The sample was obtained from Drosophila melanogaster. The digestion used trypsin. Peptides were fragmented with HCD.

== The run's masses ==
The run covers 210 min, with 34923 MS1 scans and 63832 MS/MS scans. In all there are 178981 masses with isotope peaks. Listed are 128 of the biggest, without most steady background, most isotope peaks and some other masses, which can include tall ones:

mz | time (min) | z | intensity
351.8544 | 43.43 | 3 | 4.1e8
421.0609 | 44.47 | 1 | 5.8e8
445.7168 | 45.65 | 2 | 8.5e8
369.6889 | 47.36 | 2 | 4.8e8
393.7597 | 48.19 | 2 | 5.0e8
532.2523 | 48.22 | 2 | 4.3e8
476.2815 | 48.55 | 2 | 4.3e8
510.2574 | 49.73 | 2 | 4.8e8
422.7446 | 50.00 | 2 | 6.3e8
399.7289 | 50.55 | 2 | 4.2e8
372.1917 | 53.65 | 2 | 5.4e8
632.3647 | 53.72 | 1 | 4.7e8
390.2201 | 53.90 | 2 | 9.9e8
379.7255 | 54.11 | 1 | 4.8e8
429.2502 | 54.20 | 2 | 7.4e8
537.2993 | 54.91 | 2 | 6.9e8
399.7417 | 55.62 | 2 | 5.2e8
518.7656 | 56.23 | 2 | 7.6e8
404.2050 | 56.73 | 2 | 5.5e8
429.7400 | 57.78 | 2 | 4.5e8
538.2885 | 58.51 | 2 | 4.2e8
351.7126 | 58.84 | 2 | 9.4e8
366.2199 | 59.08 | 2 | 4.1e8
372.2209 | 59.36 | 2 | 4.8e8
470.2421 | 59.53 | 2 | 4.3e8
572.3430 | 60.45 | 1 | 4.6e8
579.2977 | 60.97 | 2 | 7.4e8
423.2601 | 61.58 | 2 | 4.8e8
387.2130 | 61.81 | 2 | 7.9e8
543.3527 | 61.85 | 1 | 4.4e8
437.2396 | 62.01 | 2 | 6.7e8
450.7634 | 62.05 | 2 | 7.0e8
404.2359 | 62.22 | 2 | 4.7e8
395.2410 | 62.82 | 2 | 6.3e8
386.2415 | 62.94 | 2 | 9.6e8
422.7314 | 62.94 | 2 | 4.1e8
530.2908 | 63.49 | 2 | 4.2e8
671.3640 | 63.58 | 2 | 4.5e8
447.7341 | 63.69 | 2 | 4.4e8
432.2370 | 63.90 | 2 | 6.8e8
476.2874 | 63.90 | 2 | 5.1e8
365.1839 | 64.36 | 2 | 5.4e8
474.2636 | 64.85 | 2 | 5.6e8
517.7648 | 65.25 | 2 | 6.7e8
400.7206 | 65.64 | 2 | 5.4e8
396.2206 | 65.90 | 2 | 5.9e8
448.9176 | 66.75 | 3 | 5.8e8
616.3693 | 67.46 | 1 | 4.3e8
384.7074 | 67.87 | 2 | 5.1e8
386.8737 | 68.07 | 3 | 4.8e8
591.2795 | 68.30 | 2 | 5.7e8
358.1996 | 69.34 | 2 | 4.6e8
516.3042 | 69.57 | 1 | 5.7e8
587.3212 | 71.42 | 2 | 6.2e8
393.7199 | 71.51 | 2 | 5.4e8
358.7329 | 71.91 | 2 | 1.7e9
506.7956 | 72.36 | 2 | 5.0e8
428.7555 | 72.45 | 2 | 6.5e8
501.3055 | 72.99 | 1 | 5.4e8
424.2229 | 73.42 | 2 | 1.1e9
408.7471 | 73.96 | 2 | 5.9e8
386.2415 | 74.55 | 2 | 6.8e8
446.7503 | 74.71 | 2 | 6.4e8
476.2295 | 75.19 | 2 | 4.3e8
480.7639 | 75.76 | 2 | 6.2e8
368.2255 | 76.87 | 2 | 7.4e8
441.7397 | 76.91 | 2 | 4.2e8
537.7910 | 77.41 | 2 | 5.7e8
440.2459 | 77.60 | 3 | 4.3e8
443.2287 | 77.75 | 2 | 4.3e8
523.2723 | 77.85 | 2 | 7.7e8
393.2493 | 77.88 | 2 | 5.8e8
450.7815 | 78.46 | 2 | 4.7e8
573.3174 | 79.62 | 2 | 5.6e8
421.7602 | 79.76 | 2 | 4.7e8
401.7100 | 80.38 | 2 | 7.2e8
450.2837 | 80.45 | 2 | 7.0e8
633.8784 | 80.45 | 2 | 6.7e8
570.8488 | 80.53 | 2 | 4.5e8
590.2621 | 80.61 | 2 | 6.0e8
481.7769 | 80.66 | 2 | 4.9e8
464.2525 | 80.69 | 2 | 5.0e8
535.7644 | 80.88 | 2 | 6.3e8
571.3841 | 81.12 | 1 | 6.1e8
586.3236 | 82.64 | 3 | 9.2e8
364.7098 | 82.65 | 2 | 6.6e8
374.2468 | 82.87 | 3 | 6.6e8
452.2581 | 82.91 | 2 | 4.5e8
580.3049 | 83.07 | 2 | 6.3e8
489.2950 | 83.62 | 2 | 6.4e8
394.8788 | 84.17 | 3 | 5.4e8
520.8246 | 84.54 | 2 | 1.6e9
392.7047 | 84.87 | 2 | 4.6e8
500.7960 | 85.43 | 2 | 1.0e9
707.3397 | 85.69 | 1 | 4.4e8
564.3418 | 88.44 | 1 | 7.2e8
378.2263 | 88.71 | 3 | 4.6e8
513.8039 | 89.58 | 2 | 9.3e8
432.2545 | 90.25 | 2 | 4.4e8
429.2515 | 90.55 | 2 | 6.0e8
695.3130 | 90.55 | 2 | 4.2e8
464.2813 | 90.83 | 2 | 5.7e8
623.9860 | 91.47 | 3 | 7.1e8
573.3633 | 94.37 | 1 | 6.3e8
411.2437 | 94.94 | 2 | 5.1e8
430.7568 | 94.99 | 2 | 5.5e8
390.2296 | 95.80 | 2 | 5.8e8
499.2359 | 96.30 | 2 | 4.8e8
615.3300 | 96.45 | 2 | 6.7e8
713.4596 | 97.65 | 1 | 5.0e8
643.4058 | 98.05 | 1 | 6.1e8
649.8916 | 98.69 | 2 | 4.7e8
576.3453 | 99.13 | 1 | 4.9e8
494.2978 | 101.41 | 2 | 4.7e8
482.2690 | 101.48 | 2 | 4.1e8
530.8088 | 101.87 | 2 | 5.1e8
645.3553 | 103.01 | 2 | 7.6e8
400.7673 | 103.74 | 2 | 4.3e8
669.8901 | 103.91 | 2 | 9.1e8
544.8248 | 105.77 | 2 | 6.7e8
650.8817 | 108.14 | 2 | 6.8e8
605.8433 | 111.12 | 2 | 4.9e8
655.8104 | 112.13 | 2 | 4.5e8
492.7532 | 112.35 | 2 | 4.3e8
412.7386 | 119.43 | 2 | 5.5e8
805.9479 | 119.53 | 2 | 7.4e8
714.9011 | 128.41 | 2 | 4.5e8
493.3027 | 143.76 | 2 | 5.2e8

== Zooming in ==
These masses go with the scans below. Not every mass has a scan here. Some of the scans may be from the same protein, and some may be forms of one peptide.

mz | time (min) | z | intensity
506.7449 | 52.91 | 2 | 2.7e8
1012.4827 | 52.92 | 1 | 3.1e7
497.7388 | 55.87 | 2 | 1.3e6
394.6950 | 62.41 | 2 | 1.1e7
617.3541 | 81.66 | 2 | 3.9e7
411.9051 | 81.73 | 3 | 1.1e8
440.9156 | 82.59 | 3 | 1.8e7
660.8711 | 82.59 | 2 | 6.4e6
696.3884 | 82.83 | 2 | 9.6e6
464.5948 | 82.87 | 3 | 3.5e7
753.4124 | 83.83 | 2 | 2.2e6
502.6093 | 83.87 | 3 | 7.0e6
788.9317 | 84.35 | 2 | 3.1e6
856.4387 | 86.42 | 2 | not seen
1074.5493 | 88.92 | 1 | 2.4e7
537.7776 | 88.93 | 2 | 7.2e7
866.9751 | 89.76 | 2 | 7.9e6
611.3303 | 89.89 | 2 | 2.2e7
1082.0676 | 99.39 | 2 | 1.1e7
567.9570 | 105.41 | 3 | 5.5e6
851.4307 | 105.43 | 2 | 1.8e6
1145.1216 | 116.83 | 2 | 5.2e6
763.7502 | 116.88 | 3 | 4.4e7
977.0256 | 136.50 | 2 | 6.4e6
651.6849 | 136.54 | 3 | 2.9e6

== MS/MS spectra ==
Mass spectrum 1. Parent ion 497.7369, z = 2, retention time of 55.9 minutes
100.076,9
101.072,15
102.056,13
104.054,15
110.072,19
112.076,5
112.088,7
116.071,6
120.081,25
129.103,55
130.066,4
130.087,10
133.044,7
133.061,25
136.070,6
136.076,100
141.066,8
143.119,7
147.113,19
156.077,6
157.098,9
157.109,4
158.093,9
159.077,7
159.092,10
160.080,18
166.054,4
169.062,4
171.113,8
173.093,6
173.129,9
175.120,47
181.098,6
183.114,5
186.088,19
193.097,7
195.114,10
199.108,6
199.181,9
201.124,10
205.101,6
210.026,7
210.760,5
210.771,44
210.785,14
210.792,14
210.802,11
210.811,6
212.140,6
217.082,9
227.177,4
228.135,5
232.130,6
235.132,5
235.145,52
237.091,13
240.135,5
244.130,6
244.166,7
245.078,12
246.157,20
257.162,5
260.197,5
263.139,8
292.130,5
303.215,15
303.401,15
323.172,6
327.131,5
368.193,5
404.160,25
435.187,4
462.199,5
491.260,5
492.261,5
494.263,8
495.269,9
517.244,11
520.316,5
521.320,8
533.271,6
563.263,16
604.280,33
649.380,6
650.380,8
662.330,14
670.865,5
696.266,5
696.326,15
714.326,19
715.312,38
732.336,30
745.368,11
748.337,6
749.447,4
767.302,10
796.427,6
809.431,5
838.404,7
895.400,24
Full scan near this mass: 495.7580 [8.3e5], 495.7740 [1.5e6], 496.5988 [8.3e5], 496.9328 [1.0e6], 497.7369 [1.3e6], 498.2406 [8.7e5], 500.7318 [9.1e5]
Annotation:
m/z 147.113: y1 +K
m/z 244.130: y2 +D[-18.0106]
m/z 404.160: y3 +C[+57.0215]
m/z 517.244: y4 +L
m/z 604.280: y5 +S
m/z 732.336: y6 +Q
m/z 895.400: y7 +Y
m/z 263.139: b2 +VY
m/z 129.103: y1-H2O
m/z 130.087: y1-NH3
m/z 714.326: y6-H2O
m/z 715.312: y6-NH3
m/z 235.145: a2
m/z 101.072: Imm-Q
m/z 133.044: Imm-C(cam)
m/z 136.076: Imm-Y
Likeliest peptide: VYQSLC[+57.0215]D[-18.0106]K
Assignment confidence: 90%

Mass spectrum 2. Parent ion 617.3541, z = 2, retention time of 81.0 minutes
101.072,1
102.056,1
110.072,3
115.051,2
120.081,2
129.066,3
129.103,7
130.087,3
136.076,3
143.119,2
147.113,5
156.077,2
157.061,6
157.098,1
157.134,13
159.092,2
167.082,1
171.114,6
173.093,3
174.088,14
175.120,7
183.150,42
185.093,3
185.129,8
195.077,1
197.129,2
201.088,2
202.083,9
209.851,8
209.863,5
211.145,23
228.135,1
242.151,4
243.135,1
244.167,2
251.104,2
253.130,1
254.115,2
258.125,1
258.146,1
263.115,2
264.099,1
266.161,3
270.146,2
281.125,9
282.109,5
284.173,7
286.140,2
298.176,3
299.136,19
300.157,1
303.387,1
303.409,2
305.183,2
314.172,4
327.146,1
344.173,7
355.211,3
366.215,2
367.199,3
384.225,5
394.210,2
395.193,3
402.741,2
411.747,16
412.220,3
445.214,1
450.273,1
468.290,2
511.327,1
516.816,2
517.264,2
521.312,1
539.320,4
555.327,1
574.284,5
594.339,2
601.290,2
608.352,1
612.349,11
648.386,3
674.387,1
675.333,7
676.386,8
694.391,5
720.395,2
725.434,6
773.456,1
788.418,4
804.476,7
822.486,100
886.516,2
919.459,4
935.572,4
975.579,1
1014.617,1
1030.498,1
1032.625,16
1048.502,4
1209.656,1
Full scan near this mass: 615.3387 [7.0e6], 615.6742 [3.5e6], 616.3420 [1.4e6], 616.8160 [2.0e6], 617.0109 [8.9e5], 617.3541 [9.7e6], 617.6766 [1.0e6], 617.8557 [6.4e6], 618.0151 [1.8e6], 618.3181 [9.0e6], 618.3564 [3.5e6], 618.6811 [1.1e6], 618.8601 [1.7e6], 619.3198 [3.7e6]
Annotation:
m/z 147.113: y1 +K
m/z 284.173: y2 +H
m/z 355.211: y3 +A
m/z 555.327: y5 +SL
m/z 612.349: y6 +G
m/z 725.434: y7 +L
m/z 822.486: y8 +P
m/z 411.747: y8 2+
m/z 935.572: y9 +I
m/z 1032.625: y10 +P
m/z 516.816: y10 2+
m/z 202.083: b2 +NS
m/z 299.136: b3 +P
m/z 412.220: b4 +I
m/z 129.103: y1-H2O
m/z 130.087: y1-NH3
m/z 266.161: y2-H2O
m/z 594.339: y6-H2O
m/z 804.476: y8-H2O
m/z 402.741: y8-H2O 2+
m/z 1014.617: y10-H2O
m/z 281.125: b3-H2O
m/z 282.109: b3-NH3
m/z 394.210: b4-H2O
m/z 395.193: b4-NH3
m/z 174.088: a2
m/z 384.225: a4
m/z 608.352: precursor-H2O 2+
m/z 143.119: internal LG-CO
m/z 157.098: internal SP-CO
m/z 157.134: internal LA-CO
m/z 167.082: internal SP-H2O
m/z 171.114: internal LG
m/z 183.150: internal PI-CO
m/z 185.093: internal SP
m/z 185.129: internal LA
m/z 211.145: internal PI
m/z 258.146: internal LGS
m/z 298.176: internal SPI
m/z 539.320: internal PLGSLA
m/z 110.072: Imm-H
Likeliest peptide: NSPIPLGSLAHK
Assignment confidence: 99%

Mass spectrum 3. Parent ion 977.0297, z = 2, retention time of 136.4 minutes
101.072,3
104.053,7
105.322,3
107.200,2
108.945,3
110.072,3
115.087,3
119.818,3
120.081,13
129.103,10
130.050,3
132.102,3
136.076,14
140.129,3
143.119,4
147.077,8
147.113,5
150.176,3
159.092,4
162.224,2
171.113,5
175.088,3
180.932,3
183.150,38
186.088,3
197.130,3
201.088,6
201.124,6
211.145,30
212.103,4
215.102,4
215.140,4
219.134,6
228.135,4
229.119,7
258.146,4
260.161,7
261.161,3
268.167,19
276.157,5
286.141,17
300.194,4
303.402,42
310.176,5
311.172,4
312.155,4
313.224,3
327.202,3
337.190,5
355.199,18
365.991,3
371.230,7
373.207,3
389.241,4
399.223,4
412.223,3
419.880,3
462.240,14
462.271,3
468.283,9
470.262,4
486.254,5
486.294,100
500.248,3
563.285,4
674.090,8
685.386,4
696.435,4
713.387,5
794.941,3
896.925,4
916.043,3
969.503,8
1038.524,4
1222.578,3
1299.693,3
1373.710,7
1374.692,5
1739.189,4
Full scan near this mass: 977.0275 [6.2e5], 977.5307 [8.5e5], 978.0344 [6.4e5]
Annotation:
m/z 132.102: y1 +L
m/z 219.134: y2 +S
m/z 276.157: y3 +G
m/z 389.241: y4 +L
m/z 486.294: y5 +P
m/z 696.435: y7 +PI
m/z 229.119: b2 +DL
m/z 286.141: b3 +G
m/z 399.223: b4 +L
m/z 470.262: b5 +A
m/z 713.387: b8 +SGV
m/z 969.503: b11 +ANA
m/z 371.230: y4-H2O
m/z 468.283: y5-H2O
m/z 1038.524: b12-H2O
m/z 201.124: a2
m/z 258.146: a3
m/z 685.386: a8
m/z 228.135: internal GVA
m/z 268.167: internal PLG
m/z 355.199: internal PLGS
m/z 412.223: internal NSPI
Likeliest peptide: DLGLASGVANASNSPIPLGSL
Assignment confidence: 90%

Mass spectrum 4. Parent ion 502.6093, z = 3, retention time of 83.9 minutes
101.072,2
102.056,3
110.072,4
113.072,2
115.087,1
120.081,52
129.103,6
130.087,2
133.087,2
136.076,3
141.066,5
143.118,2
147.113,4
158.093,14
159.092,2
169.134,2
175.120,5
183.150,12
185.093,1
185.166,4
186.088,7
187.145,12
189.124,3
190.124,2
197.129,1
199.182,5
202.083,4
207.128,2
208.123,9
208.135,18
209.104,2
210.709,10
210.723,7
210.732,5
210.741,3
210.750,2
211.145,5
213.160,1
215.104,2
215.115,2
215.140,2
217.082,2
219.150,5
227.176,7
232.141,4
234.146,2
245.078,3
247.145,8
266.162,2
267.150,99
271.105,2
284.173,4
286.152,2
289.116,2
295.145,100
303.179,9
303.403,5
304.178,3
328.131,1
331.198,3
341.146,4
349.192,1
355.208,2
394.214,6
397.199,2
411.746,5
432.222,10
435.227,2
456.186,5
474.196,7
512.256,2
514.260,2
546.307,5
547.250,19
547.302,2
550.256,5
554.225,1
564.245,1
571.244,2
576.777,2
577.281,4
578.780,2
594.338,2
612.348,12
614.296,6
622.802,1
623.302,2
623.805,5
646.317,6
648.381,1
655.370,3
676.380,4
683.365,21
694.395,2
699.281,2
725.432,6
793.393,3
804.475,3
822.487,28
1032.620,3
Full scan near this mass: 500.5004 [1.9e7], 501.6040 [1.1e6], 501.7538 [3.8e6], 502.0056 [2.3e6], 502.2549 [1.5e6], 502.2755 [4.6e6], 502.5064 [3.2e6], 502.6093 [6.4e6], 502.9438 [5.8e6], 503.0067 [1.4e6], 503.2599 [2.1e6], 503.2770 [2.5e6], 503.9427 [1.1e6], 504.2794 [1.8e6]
Relative to scan 2, this peptide measures about 272.11 Da heavier. The peaks in common include that scan's y1, y2, y3, y6, y7, y8, y8 2+ and y10. Shifted by that mass: scan 2's b2 to 474.196 (b5 here), b3 to 571.244 (b6 here).
Annotation:
m/z 147.113: y1 +K
m/z 284.173: y2 +H
m/z 355.208: y3 +A
m/z 612.348: y6 +GSL
m/z 725.432: y7 +L
m/z 822.487: y8 +P
m/z 411.746: y8 2+
m/z 1032.620: y10 +PI
m/z 186.088: b2 +NA
m/z 474.196: b5 +SNS
m/z 571.244: b6 +P
m/z 129.103: y1-H2O
m/z 130.087: y1-NH3
m/z 266.162: y2-H2O
m/z 267.150: y2-NH3
m/z 594.338: y6-H2O
m/z 804.475: y8-H2O
m/z 456.186: b5-H2O
m/z 554.225: b6-NH3
m/z 158.093: a2
m/z 271.105: internal SNS-H2O
m/z 289.116: internal SNS
m/z 110.072: Imm-H
Likeliest peptide: NASNSPIPLGSLAHK
Assignment confidence: 99%

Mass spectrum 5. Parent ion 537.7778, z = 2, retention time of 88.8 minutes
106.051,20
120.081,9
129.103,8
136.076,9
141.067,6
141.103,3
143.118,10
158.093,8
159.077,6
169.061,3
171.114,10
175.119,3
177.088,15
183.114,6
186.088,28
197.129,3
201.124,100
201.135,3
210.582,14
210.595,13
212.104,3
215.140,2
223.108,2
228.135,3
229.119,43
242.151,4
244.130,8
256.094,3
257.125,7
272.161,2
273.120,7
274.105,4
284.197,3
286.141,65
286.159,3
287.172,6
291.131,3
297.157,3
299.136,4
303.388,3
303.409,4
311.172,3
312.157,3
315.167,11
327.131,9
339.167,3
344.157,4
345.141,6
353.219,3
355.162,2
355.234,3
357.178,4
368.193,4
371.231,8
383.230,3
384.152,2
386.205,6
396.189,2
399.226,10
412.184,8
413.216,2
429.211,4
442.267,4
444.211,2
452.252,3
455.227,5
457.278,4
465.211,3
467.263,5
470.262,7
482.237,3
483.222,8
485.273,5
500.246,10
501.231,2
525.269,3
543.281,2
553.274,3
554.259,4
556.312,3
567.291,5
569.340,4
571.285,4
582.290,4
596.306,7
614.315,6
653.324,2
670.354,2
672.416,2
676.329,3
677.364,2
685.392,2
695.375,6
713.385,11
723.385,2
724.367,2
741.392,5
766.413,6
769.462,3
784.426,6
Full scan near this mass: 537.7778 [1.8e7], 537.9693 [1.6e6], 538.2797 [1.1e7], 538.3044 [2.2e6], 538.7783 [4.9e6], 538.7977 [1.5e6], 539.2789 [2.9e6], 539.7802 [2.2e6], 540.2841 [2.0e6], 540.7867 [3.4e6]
Compared with scan 3, the neutral mass is about 878.50 Da lighter. Shared peaks include scan 3's b2, b3, b4, b5 and b8.
Annotation:
m/z 106.051: y1 +S
m/z 177.088: y2 +A
m/z 291.131: y3 +N
m/z 676.329: y8
m/z 229.119: b2 +DL
m/z 286.141: b3 +G
m/z 399.226: b4 +L
m/z 470.262: b5 +A
m/z 614.315: b7 +SG
m/z 713.385: b8 +V
m/z 784.426: b9 +A
m/z 159.077: y2-H2O
m/z 273.120: y3-H2O
m/z 274.105: y3-NH3
m/z 344.157: y4-H2O
m/z 345.141: y4-NH3
m/z 444.211: y5-NH3
m/z 500.246: y6-H2O
m/z 501.231: y6-NH3
m/z 452.252: b5-H2O
m/z 596.306: b7-H2O
m/z 695.375: b8-H2O
m/z 766.413: b9-H2O
m/z 201.124: a2
m/z 371.231: a4
m/z 442.267: a5
m/z 685.392: a8
m/z 143.118: internal LG-CO
m/z 158.093: internal AN-CO
m/z 171.114: internal LG
m/z 186.088: internal AN
m/z 228.135: internal GVA
m/z 242.151: internal GLA
m/z 244.130: internal SGV
m/z 257.125: internal ANA
m/z 272.161: internal LAS
m/z 284.197: internal LGL
m/z 315.167: internal ASGV
m/z 355.234: internal LGLA
Likeliest peptide: DLGLASGVANAS
Assignment confidence: 99%

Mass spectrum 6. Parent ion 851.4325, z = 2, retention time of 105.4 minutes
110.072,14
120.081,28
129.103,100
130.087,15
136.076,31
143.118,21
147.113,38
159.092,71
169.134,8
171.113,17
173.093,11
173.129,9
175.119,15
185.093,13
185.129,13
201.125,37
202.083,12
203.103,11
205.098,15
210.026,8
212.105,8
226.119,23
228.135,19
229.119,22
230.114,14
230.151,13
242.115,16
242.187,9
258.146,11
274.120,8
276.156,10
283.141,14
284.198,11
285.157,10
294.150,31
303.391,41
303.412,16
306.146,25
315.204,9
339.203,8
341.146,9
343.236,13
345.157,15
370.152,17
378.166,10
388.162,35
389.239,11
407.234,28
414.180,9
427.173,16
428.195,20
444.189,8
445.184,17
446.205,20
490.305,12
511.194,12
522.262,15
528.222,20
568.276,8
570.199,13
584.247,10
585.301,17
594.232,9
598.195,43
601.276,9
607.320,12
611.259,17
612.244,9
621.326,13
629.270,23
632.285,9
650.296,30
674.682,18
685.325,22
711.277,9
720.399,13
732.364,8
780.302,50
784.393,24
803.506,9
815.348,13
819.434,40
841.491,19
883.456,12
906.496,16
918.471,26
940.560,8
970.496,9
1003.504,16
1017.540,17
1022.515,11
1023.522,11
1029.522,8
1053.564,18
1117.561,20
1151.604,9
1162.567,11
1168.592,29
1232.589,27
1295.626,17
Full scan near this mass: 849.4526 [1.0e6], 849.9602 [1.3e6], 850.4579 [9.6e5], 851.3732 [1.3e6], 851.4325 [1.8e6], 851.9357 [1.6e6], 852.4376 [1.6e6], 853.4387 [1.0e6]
Annotation:
m/z 147.113: y1 +K
m/z 294.150: y2 +M[+15.9949]
m/z 407.234: y3 +L
m/z 522.262: y4 +D
m/z 685.325: y5 +Y
m/z 784.393: y6 +V
m/z 883.456: y7 +V
m/z 970.496: y8 +S
m/z 1117.561: y9 +F
m/z 1232.589: y10 +D
m/z 171.113: b2 +GL
m/z 228.135: b3 +G
m/z 585.301: b6 +NKD
m/z 732.364: b7 +F
m/z 918.471: b9 +SV
m/z 1017.540: b10 +V
m/z 1295.626: b12 +YD
m/z 129.103: y1-H2O
m/z 130.087: y1-NH3
m/z 230.151: y2-CH4SO
m/z 343.236: y3-CH4SO
m/z 621.326: y5-CH4SO
m/z 720.399: y6-CH4SO
m/z 906.496: y8-CH4SO
m/z 1053.564: y9-CH4SO
m/z 1168.592: y10-CH4SO
m/z 568.276: b6-NH3
m/z 143.118: a2
m/z 819.434: precursor-CH4SO 2+
m/z 285.157: internal LGN
m/z 378.166: internal VYD
m/z 120.081: Imm-F
m/z 136.076: Imm-Y
Likeliest peptide: GLGNKDFSVVYDLM[+15.9949]K
Assignment confidence: 99%

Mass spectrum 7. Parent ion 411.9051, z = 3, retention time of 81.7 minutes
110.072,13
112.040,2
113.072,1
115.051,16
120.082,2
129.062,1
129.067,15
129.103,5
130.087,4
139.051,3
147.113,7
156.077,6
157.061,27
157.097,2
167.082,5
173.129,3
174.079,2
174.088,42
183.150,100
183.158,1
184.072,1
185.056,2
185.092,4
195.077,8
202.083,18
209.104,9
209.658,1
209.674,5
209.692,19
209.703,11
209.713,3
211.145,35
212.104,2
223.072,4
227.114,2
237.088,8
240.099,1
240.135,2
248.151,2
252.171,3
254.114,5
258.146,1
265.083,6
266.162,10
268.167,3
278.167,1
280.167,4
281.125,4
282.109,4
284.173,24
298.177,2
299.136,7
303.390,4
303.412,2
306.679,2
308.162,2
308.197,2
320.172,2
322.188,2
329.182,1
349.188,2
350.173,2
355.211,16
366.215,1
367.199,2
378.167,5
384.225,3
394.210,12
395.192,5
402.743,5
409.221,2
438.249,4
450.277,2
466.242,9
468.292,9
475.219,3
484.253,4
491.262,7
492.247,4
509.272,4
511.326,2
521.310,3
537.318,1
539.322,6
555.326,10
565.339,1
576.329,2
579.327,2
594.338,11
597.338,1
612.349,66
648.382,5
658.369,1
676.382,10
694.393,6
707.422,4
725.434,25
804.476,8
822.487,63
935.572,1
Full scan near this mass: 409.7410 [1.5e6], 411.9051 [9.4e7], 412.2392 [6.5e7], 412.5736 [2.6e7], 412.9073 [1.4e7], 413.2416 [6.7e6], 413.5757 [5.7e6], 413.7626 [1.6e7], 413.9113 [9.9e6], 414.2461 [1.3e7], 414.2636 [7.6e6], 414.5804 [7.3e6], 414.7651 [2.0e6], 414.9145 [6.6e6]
The same neutral mass as scan 2, at another charge. The peaks in common include that scan's y1, y2, y3, y5, y6, y7, y8 and y9.
Annotation:
m/z 147.113: y1 +K
m/z 284.173: y2 +H
m/z 355.211: y3 +A
m/z 468.292: y4 +L
m/z 555.326: y5 +S
m/z 278.167: y5 2+
m/z 612.349: y6 +G
m/z 306.679: y6 2+
m/z 725.434: y7 +L
m/z 822.487: y8 +P
m/z 935.572: y9 +I
m/z 202.083: b2 +NS
m/z 299.136: b3 +P
m/z 509.272: b5 +IP
m/z 129.103: y1-H2O
m/z 130.087: y1-NH3
m/z 266.162: y2-H2O
m/z 537.318: y5-H2O
m/z 594.338: y6-H2O
m/z 707.422: y7-H2O
m/z 804.476: y8-H2O
m/z 402.743: y8-H2O 2+
m/z 184.072: b2-H2O
m/z 185.056: b2-NH3
m/z 281.125: b3-H2O
m/z 282.109: b3-NH3
m/z 394.210: b4-H2O
m/z 395.192: b4-NH3
m/z 491.262: b5-H2O
m/z 492.247: b5-NH3
m/z 174.088: a2
m/z 157.097: internal SP-CO
m/z 167.082: internal SP-H2O
m/z 183.150: internal PI-CO
m/z 185.092: internal SP
m/z 209.104: internal AH
m/z 211.145: internal PI
m/z 240.135: internal LGS-H2O
m/z 258.146: internal LGS
m/z 268.167: internal PLG
m/z 280.167: internal SPI-H2O
m/z 298.177: internal SPI
m/z 308.197: internal PIP
m/z 322.188: internal LAH
m/z 329.182: internal GSLA
m/z 409.221: internal SLAH
m/z 539.322: internal PLGSLA
m/z 565.339: internal PIPLGS
m/z 110.072: Imm-H
Likeliest peptide: NSPIPLGSLAHK
Assignment confidence: 99%

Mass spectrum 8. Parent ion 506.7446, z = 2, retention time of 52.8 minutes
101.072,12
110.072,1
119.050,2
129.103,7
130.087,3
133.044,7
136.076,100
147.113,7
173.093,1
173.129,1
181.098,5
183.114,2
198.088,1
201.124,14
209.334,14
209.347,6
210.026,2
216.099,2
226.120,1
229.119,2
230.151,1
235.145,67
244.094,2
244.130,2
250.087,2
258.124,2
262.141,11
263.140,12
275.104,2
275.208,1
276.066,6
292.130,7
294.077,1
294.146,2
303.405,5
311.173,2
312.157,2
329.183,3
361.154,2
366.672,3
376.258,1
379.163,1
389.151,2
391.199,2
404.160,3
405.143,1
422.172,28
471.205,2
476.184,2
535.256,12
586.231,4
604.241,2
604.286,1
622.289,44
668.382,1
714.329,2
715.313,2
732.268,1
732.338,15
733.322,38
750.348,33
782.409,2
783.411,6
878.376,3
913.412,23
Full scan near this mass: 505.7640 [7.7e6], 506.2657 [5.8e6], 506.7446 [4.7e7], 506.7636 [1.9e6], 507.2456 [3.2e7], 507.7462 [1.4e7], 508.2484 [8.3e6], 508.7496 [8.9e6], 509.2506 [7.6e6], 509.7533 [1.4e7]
Relative to scan 1, the neutral mass is about 18.02 Da heavier. Recurring here: that scan's b2 and y1. Shifted by that mass: scan 1's y2 to 262.141, y3 to 422.172, y4 to 535.256, y5 to 622.289, y6 to 750.348.
Annotation:
m/z 147.113: y1 +K
m/z 262.141: y2 +D
m/z 422.172: y3 +C[+57.0215]
m/z 535.256: y4 +L
m/z 622.289: y5 +S
m/z 750.348: y6 +Q
m/z 913.412: y7 +Y
m/z 263.140: b2 +VY
m/z 391.199: b3 +Q
m/z 129.103: y1-H2O
m/z 130.087: y1-NH3
m/z 244.130: y2-H2O
m/z 404.160: y3-H2O
m/z 405.143: y3-NH3
m/z 732.338: y6-H2O
m/z 366.672: y6-H2O 2+
m/z 235.145: a2
m/z 173.129: internal SL-CO
m/z 183.114: internal SL-H2O
m/z 198.088: internal QS-H2O
m/z 201.124: internal SL
m/z 216.099: internal QS
m/z 276.066: internal C[+57.0215]D
m/z 292.130: internal YQ
m/z 311.173: internal QSL-H2O
m/z 329.183: internal QSL
m/z 361.154: internal SLC[+57.0215]
m/z 379.163: internal YQS
m/z 389.151: internal LC[+57.0215]D
m/z 476.184: internal SLC[+57.0215]D
m/z 101.072: Imm-Q
m/z 133.044: Imm-C(cam)
m/z 136.076: Imm-Y
Likeliest peptide: VYQSLC[+57.0215]DK
Assignment confidence: 99%

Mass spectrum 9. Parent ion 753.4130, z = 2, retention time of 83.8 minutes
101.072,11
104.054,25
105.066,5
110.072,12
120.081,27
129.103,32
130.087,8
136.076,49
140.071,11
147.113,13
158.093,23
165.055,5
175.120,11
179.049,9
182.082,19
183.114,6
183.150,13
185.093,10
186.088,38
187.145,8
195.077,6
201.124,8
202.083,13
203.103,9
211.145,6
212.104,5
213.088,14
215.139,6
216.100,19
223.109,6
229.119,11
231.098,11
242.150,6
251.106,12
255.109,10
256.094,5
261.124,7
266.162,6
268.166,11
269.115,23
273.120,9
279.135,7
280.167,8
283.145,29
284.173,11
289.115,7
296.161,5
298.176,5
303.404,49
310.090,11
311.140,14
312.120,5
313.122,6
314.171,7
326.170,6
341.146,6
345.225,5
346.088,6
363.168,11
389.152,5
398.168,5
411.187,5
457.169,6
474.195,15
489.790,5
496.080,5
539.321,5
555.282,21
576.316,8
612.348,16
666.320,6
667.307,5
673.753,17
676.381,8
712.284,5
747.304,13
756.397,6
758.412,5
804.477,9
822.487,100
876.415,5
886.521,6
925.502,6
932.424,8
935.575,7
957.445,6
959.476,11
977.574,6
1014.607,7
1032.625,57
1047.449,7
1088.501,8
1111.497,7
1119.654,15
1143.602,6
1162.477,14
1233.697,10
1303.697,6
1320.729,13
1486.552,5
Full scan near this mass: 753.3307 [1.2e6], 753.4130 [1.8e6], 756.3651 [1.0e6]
Same neutral mass as scan 4, in a different charge state and at about the same time. Shared peaks include that scan's b2, b5, y1, y2, y6, y8 and y10.
Annotation:
m/z 147.113: y1 +K
m/z 284.173: y2 +H
m/z 612.348: y6
m/z 822.487: y8 +PL
m/z 935.575: y9 +I
m/z 1032.625: y10 +P
m/z 1119.654: y11 +S
m/z 1233.697: y12 +N
m/z 1320.729: y13 +S
m/z 186.088: b2 +NA
m/z 273.120: b3 +S
m/z 474.195: b5 +NS
m/z 129.103: y1-H2O
m/z 130.087: y1-NH3
m/z 266.162: y2-H2O
m/z 804.477: y8-H2O
m/z 1014.607: y10-H2O
m/z 1303.697: y13-NH3
m/z 255.109: b3-H2O
m/z 256.094: b3-NH3
m/z 457.169: b5-NH3
m/z 666.320: b7-H2O
m/z 667.307: b7-NH3
m/z 158.093: a2
m/z 268.166: internal PLG
m/z 280.167: internal SPI-H2O
m/z 289.115: internal SNS
m/z 298.176: internal SPI
m/z 539.321: internal PLGSLA
m/z 110.072: Imm-H
Likeliest peptide: NASNSPIPLGSLAHK
Assignment confidence: 99%

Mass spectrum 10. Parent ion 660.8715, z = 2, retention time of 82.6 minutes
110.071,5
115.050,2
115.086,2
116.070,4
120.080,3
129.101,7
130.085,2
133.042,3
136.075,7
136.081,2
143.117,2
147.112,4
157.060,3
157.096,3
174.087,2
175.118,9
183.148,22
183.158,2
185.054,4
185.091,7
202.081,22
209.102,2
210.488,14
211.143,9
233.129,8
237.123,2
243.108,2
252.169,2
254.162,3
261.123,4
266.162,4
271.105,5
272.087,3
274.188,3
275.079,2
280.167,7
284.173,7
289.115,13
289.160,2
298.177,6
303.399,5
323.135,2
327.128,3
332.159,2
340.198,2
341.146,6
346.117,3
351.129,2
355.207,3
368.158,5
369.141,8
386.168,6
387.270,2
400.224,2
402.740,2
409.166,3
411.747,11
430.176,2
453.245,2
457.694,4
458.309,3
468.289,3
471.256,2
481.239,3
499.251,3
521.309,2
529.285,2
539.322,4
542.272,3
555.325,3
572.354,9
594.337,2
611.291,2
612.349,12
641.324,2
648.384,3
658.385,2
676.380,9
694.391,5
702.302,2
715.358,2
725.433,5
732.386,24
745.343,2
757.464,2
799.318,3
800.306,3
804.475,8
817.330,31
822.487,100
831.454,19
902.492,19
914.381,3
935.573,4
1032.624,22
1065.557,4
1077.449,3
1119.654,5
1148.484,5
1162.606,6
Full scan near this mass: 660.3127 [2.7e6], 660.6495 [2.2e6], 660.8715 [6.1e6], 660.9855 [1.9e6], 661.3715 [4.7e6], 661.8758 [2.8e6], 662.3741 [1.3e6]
Compared with scan 2, this peptide measures about 87.03 Da heavier. The peaks in common include that scan's y3, y5, y6, y7, y8, y8 2+, y9 and y10. Moved by the same mass: scan 2's b2 to 289.115 (b3 here), b3 to 386.168 (b4 here), b4 to 499.251 (b5 here).
Annotation:
m/z 147.112: y1 +K
m/z 284.173: y2 +H
m/z 355.207: y3 +A
m/z 555.325: y5 +SL
m/z 612.349: y6 +G
m/z 725.433: y7 +L
m/z 822.487: y8 +P
m/z 411.747: y8 2+
m/z 935.573: y9 +I
m/z 1032.624: y10 +P
m/z 1119.654: y11 +S
m/z 202.081: b2 +SN
m/z 289.115: b3 +S
m/z 386.168: b4 +P
m/z 499.251: b5 +I
m/z 129.101: y1-H2O
m/z 130.085: y1-NH3
m/z 266.162: y2-H2O
m/z 594.337: y6-H2O
m/z 804.475: y8-H2O
m/z 402.740: y8-H2O 2+
m/z 185.054: b2-NH3
m/z 271.105: b3-H2O
m/z 272.087: b3-NH3
m/z 368.158: b4-H2O
m/z 369.141: b4-NH3
m/z 481.239: b5-H2O
m/z 174.087: a2
m/z 261.123: a3
m/z 471.256: a5
m/z 157.096: internal SP-CO
m/z 183.148: internal PI-CO
m/z 185.091: internal SP
m/z 209.102: internal AH
m/z 211.143: internal PI
m/z 280.167: internal SPI-H2O
m/z 298.177: internal SPI
m/z 539.322: internal PLGSLA
m/z 110.071: Imm-H
Likeliest peptide: SNSPIPLGSLAHK
Assignment confidence: 99%

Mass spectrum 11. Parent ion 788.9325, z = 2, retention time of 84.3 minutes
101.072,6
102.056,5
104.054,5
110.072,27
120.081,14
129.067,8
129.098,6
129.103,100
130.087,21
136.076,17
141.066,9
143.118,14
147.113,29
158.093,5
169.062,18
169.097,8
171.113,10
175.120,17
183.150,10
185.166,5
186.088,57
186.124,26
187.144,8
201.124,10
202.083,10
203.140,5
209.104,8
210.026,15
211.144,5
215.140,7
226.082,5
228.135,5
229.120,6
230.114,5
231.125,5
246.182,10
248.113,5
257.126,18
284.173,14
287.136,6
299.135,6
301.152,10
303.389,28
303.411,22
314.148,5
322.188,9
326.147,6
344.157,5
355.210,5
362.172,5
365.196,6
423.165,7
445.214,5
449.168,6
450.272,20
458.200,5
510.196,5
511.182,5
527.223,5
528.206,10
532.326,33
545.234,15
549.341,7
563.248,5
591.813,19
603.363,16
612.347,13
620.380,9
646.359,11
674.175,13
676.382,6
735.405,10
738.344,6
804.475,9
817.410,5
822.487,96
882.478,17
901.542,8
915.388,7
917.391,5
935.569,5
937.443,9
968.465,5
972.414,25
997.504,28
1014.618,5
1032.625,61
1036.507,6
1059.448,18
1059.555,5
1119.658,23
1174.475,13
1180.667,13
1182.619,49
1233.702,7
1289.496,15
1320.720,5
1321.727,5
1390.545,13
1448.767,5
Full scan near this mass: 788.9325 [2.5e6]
Against scan 9, the neutral mass is about 71.04 Da heavier. Recurring here: scan 9's y2, y6, y8, y9, y10, y11, y12 and y13. Moved by the same mass: that scan's b2 to 257.126 (b3 here), b3 to 344.157 (b4 here), b5 to 545.234 (b6 here).
Annotation:
m/z 147.113: y1 +K
m/z 284.173: y2 +H
m/z 355.210: y3 +A
m/z 612.347: y6 +GSL
m/z 822.487: y8 +PL
m/z 935.569: y9 +I
m/z 1032.625: y10 +P
m/z 1119.658: y11 +S
m/z 1233.702: y12 +N
m/z 1320.720: y13 +S
m/z 186.088: b2 +AN
m/z 257.126: b3 +A
m/z 344.157: b4 +S
m/z 458.200: b5 +N
m/z 545.234: b6 +S
m/z 129.103: y1-H2O
m/z 130.087: y1-NH3
m/z 804.475: y8-H2O
m/z 1014.618: y10-H2O
m/z 169.062: b2-NH3
m/z 326.147: b4-H2O
m/z 527.223: b6-H2O
m/z 528.206: b6-NH3
m/z 738.344: b8-NH3
m/z 158.093: a2
m/z 299.135: internal NSP
m/z 322.188: internal LAH
m/z 110.072: Imm-H
m/z 1321.727: y13 isotope
Likeliest peptide: ANASNSPIPLGSLAHK
Assignment confidence: 99%

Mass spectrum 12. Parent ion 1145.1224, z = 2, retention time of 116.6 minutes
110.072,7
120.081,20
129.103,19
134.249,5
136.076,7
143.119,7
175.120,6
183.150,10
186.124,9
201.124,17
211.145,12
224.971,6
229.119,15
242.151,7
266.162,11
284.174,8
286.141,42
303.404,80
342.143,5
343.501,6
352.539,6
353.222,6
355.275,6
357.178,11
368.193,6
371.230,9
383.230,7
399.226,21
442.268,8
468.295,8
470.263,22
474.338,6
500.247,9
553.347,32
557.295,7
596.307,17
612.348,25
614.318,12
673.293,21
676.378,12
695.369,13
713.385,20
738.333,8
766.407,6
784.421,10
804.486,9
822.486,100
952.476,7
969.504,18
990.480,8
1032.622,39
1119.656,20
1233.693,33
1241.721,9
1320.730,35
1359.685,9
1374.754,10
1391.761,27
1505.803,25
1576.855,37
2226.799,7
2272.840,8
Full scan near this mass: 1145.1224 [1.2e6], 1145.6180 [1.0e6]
Against scan 3, this peptide measures about 336.19 Da heavier. Recurring here: that scan's b2, b3, b4, b5, b8 and b11. Moved by the same mass: that scan's y1 to 468.295 (y4 here), y3 to 612.348 (y6 here), y5 to 822.486 (y8 here), y7 to 1032.622 (y10 here).
Annotation:
m/z 284.174: y2 +HK
m/z 468.295: y4 +LA
m/z 612.348: y6 +GS
m/z 822.486: y8 +PL
m/z 1032.622: y10 +PI
m/z 1119.656: y11 +S
m/z 1233.693: y12 +N
m/z 1320.730: y13 +S
m/z 1391.761: y14 +A
m/z 1505.803: y15 +N
m/z 1576.855: y16 +A
m/z 229.119: b2 +DL
m/z 286.141: b3 +G
m/z 399.226: b4 +L
m/z 470.263: b5 +A
m/z 557.295: b6 +S
m/z 614.318: b7 +G
m/z 713.385: b8 +V
m/z 784.421: b9 +A
m/z 969.504: b11 +NA
m/z 129.103: y1-H2O
m/z 266.162: y2-H2O
m/z 1374.754: y14-NH3
m/z 596.307: b7-H2O
m/z 695.369: b8-H2O
m/z 766.407: b9-H2O
m/z 952.476: b11-NH3
m/z 201.124: a2
m/z 371.230: a4
m/z 442.268: a5
m/z 183.150: internal PI-CO
m/z 211.145: internal PI
m/z 242.151: internal GLA
m/z 110.072: Imm-H
Likeliest peptide: DLGLASGVANASNSPIPLGSLAHK
Assignment confidence: 99%

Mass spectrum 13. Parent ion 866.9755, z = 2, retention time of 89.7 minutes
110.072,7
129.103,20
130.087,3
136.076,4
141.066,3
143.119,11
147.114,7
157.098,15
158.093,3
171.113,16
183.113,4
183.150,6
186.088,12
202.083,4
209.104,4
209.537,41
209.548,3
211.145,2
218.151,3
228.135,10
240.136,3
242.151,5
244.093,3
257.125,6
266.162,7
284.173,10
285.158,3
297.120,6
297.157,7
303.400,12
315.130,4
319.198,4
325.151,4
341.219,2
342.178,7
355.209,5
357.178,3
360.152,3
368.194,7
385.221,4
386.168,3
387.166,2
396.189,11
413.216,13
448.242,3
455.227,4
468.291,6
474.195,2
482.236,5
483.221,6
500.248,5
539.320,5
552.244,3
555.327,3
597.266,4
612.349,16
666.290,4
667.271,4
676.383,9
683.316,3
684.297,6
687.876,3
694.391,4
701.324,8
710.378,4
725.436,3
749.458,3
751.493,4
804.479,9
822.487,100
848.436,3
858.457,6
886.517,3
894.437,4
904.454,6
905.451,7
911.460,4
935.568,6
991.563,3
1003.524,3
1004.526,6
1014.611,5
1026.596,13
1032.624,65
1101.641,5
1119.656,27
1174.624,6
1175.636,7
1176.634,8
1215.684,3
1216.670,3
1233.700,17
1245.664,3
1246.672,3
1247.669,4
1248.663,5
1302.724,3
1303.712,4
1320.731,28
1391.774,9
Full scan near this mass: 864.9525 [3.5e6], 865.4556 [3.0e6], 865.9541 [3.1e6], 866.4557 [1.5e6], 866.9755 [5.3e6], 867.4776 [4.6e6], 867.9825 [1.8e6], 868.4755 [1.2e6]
Relative to scan 11, the neutral mass is about 156.09 Da heavier. Shared peaks include that scan's y3, y6, y8, y9, y10, y11, y12 and y13. Shifted by that mass: scan 11's b2 to 342.178 (b4 here), b3 to 413.216 (b5 here), b4 to 500.248 (b6 here), b6 to 701.324 (b8 here).
Annotation:
m/z 147.114: y1 +K
m/z 284.173: y2 +H
m/z 355.209: y3 +A
m/z 468.291: y4 +L
m/z 555.327: y5 +S
m/z 612.349: y6 +G
m/z 725.436: y7 +L
m/z 822.487: y8 +P
m/z 935.568: y9 +I
m/z 1032.624: y10 +P
m/z 1119.656: y11 +S
m/z 1233.700: y12 +N
m/z 1320.731: y13 +S
m/z 1391.774: y14 +A
m/z 157.098: b2 +GV
m/z 228.135: b3 +A
m/z 342.178: b4 +N
m/z 413.216: b5 +A
m/z 500.248: b6 +S
m/z 701.324: b8 +NS
m/z 911.460: b10 +PI
m/z 130.087: y1-NH3
m/z 266.162: y2-H2O
m/z 804.479: y8-H2O
m/z 1014.611: y10-H2O
m/z 1101.641: y11-H2O
m/z 1215.684: y12-H2O
m/z 1216.670: y12-NH3
m/z 1302.724: y13-H2O
m/z 1303.712: y13-NH3
m/z 687.876: y14-NH3 2+
m/z 325.151: b4-NH3
m/z 396.189: b5-NH3
m/z 482.236: b6-H2O
m/z 483.221: b6-NH3
m/z 597.266: b7-NH3
m/z 683.316: b8-H2O
m/z 684.297: b8-NH3
m/z 894.437: b10-NH3
m/z 129.103: a2
m/z 385.221: a5
m/z 858.457: precursor-NH3 2+
m/z 143.119: internal VA-CO
m/z 158.093: internal AN-CO
m/z 171.113: internal VA
m/z 183.150: internal PI-CO
m/z 186.088: internal AN
m/z 202.083: internal SN
m/z 209.104: internal AH
m/z 211.145: internal PI
m/z 257.125: internal ANA
m/z 285.158: internal VAN
m/z 360.152: internal ASNS
m/z 386.168: internal SNSP
m/z 387.166: internal NASN
m/z 539.320: internal PLGSLA
m/z 110.072: Imm-H
Likeliest peptide: GVANASNSPIPLGSLAHK
Assignment confidence: 99%

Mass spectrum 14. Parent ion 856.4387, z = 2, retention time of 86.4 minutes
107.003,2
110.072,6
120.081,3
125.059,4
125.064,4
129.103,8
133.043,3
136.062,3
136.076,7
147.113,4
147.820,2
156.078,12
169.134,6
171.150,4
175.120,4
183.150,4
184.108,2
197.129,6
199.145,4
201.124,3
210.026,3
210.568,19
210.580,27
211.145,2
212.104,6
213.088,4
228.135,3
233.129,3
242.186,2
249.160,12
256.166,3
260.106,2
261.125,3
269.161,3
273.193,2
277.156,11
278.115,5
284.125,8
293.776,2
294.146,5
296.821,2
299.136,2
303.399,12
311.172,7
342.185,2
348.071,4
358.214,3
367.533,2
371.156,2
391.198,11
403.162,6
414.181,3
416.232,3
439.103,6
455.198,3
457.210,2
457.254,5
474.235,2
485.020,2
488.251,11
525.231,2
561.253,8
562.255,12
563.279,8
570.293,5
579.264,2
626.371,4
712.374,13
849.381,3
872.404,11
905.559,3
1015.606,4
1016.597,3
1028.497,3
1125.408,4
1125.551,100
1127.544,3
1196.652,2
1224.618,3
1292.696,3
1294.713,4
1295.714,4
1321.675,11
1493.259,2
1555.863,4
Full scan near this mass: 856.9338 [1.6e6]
Annotation:
m/z 175.120: y1 +R
m/z 457.254: y4 +PAN
m/z 712.374: y7 +PSA
m/z 872.404: y8 +C[+57.0215]
m/z 1028.497: y10 +GV
m/z 1125.551: y11 +P
m/z 563.279: y11 2+
m/z 1224.618: y12 +V
m/z 1321.675: y13 +P
m/z 277.156: b2 +IY
m/z 391.198: b3 +N
m/z 488.251: b4 +P
m/z 570.293: b5-NH3
m/z 249.160: a2
m/z 169.134: internal PV-CO
m/z 184.108: internal NP-CO
m/z 197.129: internal PV
m/z 212.104: internal NP
m/z 260.106: internal VC[+57.0215]
m/z 278.115: internal YN
m/z 311.172: internal NPV
m/z 414.181: internal PGVC[+57.0215]
m/z 474.235: internal YNPV
m/z 133.043: Imm-C(cam)
m/z 136.076: Imm-Y
Likeliest peptide: IYNPVPGVC[+57.0215]PSAPANR
Assignment confidence: 99%

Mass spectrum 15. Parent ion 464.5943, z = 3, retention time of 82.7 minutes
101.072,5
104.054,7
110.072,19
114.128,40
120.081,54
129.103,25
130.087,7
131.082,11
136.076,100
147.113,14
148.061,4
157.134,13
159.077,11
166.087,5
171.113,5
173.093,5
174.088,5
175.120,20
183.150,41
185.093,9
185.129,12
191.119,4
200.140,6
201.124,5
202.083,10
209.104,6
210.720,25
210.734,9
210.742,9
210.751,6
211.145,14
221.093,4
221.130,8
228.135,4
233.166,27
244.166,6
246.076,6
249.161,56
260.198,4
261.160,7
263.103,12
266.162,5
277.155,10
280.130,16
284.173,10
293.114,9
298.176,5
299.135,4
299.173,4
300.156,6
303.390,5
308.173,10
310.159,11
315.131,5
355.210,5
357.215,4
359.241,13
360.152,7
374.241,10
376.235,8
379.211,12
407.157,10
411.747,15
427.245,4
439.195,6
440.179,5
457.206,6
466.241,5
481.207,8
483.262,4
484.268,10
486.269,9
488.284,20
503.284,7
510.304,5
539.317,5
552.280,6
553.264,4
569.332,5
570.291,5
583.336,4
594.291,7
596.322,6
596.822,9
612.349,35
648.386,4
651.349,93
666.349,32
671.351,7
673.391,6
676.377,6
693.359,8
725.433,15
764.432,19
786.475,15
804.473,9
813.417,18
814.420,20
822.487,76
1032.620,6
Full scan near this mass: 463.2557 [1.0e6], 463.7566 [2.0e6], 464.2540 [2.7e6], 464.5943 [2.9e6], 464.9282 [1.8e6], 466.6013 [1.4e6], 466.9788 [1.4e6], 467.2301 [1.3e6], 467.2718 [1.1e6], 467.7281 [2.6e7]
Relative to scan 10, the neutral mass is about 71.03 Da heavier. Shared peaks include that scan's y1, y2, y3, y6, y7, y8, y8 2+ and y10. Shifted by that mass: that scan's b3 to 360.152 (b4 here), b4 to 457.206 (b5 here), b5 to 570.291 (b6 here).
Annotation:
m/z 147.113: y1 +K
m/z 284.173: y2 +H
m/z 355.210: y3 +A
m/z 612.349: y6 +GSL
m/z 725.433: y7 +L
m/z 822.487: y8 +P
m/z 411.747: y8 2+
m/z 1032.620: y10 +PI
m/z 159.077: b2 +AS
m/z 360.152: b4 +NS
m/z 457.206: b5 +P
m/z 570.291: b6 +I
m/z 129.103: y1-H2O
m/z 130.087: y1-NH3
m/z 266.162: y2-H2O
m/z 804.473: y8-H2O
m/z 439.195: b5-H2O
m/z 440.179: b5-NH3
m/z 552.280: b6-H2O
m/z 553.264: b6-NH3
m/z 131.082: a2
m/z 298.176: internal SPI
m/z 299.135: internal NSP
m/z 539.317: internal PLGSLA
m/z 110.072: Imm-H
Likeliest peptide: ASNSPIPLGSLAHK
Assignment confidence: 99%

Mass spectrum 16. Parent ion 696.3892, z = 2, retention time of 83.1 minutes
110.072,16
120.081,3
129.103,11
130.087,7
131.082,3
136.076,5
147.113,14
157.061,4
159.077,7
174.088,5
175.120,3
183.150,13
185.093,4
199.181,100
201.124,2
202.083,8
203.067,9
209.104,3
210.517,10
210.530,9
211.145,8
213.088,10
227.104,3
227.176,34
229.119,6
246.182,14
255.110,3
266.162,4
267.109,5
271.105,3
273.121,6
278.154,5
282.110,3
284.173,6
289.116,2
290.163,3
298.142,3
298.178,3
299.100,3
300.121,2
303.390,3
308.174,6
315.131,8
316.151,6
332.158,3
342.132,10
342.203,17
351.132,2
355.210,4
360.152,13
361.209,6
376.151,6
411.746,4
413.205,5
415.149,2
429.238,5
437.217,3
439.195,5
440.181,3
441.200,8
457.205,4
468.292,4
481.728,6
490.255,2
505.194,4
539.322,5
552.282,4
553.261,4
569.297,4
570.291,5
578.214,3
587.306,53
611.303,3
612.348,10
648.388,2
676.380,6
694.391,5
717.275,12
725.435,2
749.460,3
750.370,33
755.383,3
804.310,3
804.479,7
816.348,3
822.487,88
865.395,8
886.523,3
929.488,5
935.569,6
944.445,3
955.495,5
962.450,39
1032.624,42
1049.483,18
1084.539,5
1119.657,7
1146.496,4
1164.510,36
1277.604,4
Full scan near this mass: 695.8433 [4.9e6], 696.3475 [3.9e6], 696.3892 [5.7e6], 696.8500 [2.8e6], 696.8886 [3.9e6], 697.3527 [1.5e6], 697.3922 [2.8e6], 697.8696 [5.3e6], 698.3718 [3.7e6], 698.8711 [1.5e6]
The same neutral mass as scan 15, in a different charge state and at about the same time. The peaks in common include scan 15's y1, y2, y3, y6, y7, y8, y8 2+ and y10.
Annotation:
m/z 147.113: y1 +K
m/z 284.173: y2 +H
m/z 355.210: y3 +A
m/z 468.292: y4 +L
m/z 612.348: y6 +GS
m/z 725.435: y7 +L
m/z 822.487: y8 +P
m/z 411.746: y8 2+
m/z 935.569: y9 +I
m/z 1032.624: y10 +P
m/z 1119.657: y11 +S
m/z 159.077: b2 +AS
m/z 273.121: b3 +N
m/z 360.152: b4 +S
m/z 457.205: b5 +P
m/z 570.291: b6 +I
m/z 129.103: y1-H2O
m/z 130.087: y1-NH3
m/z 266.162: y2-H2O
m/z 804.479: y8-H2O
m/z 255.110: b3-H2O
m/z 439.195: b5-H2O
m/z 440.181: b5-NH3
m/z 552.282: b6-H2O
m/z 553.261: b6-NH3
m/z 131.082: a2
m/z 332.158: a4
m/z 271.105: internal SNS-H2O
m/z 289.116: internal SNS
m/z 298.178: internal SPI
m/z 539.322: internal PLGSLA
m/z 110.072: Imm-H
Likeliest peptide: ASNSPIPLGSLAHK
Assignment confidence: 99%

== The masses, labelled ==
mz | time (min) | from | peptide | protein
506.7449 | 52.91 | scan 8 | VYQSLC[+57.0215]DK | Hibadh
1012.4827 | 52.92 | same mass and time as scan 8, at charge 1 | VYQSLC[+57.0215]DK | Hibadh
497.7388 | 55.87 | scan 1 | VYQSLC[+57.0215]D[-18.0106]K | Hibadh
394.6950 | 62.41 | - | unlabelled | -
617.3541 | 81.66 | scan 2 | NSPIPLGSLAHK | Hibadh
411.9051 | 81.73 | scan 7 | NSPIPLGSLAHK | Hibadh
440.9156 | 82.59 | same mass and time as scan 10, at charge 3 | SNSPIPLGSLAHK | Hibadh
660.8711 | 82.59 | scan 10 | SNSPIPLGSLAHK | Hibadh
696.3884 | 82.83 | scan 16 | ASNSPIPLGSLAHK | Hibadh
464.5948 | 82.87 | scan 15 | ASNSPIPLGSLAHK | Hibadh
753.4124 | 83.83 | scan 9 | NASNSPIPLGSLAHK | Hibadh
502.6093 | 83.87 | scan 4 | NASNSPIPLGSLAHK | Hibadh
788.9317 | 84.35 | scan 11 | ANASNSPIPLGSLAHK | Hibadh
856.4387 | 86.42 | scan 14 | IYNPVPGVC[+57.0215]PSAPANR | Hibadh
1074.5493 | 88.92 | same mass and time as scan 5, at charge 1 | DLGLASGVANAS | Hibadh
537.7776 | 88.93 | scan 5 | DLGLASGVANAS | Hibadh
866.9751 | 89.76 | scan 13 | GVANASNSPIPLGSLAHK | Hibadh
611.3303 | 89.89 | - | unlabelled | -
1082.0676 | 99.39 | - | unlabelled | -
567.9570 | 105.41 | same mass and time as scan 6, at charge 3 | GLGNKDFSVVYDLM[+15.9949]K | Hibadh
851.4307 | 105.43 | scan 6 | GLGNKDFSVVYDLM[+15.9949]K | Hibadh
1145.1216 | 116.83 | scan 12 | DLGLASGVANASNSPIPLGSLAHK | Hibadh
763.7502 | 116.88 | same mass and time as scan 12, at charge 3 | DLGLASGVANASNSPIPLGSLAHK | Hibadh
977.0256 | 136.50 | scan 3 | DLGLASGVANASNSPIPLGSL | Hibadh
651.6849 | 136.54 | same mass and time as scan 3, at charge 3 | DLGLASGVANASNSPIPLGSL | Hibadh

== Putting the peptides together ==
- Scans 1, 2, 3, 4, 5, 6, 7, 8, 9, 10, 11, 12, 13, 14, 15 and 16: 12 peptides of 3-hydroxyisobutyrate dehydrogenase, mitochondrial (Hibadh, Q9V8M5). These scans cover residues 243-258 and 272-318 of its 324 residues.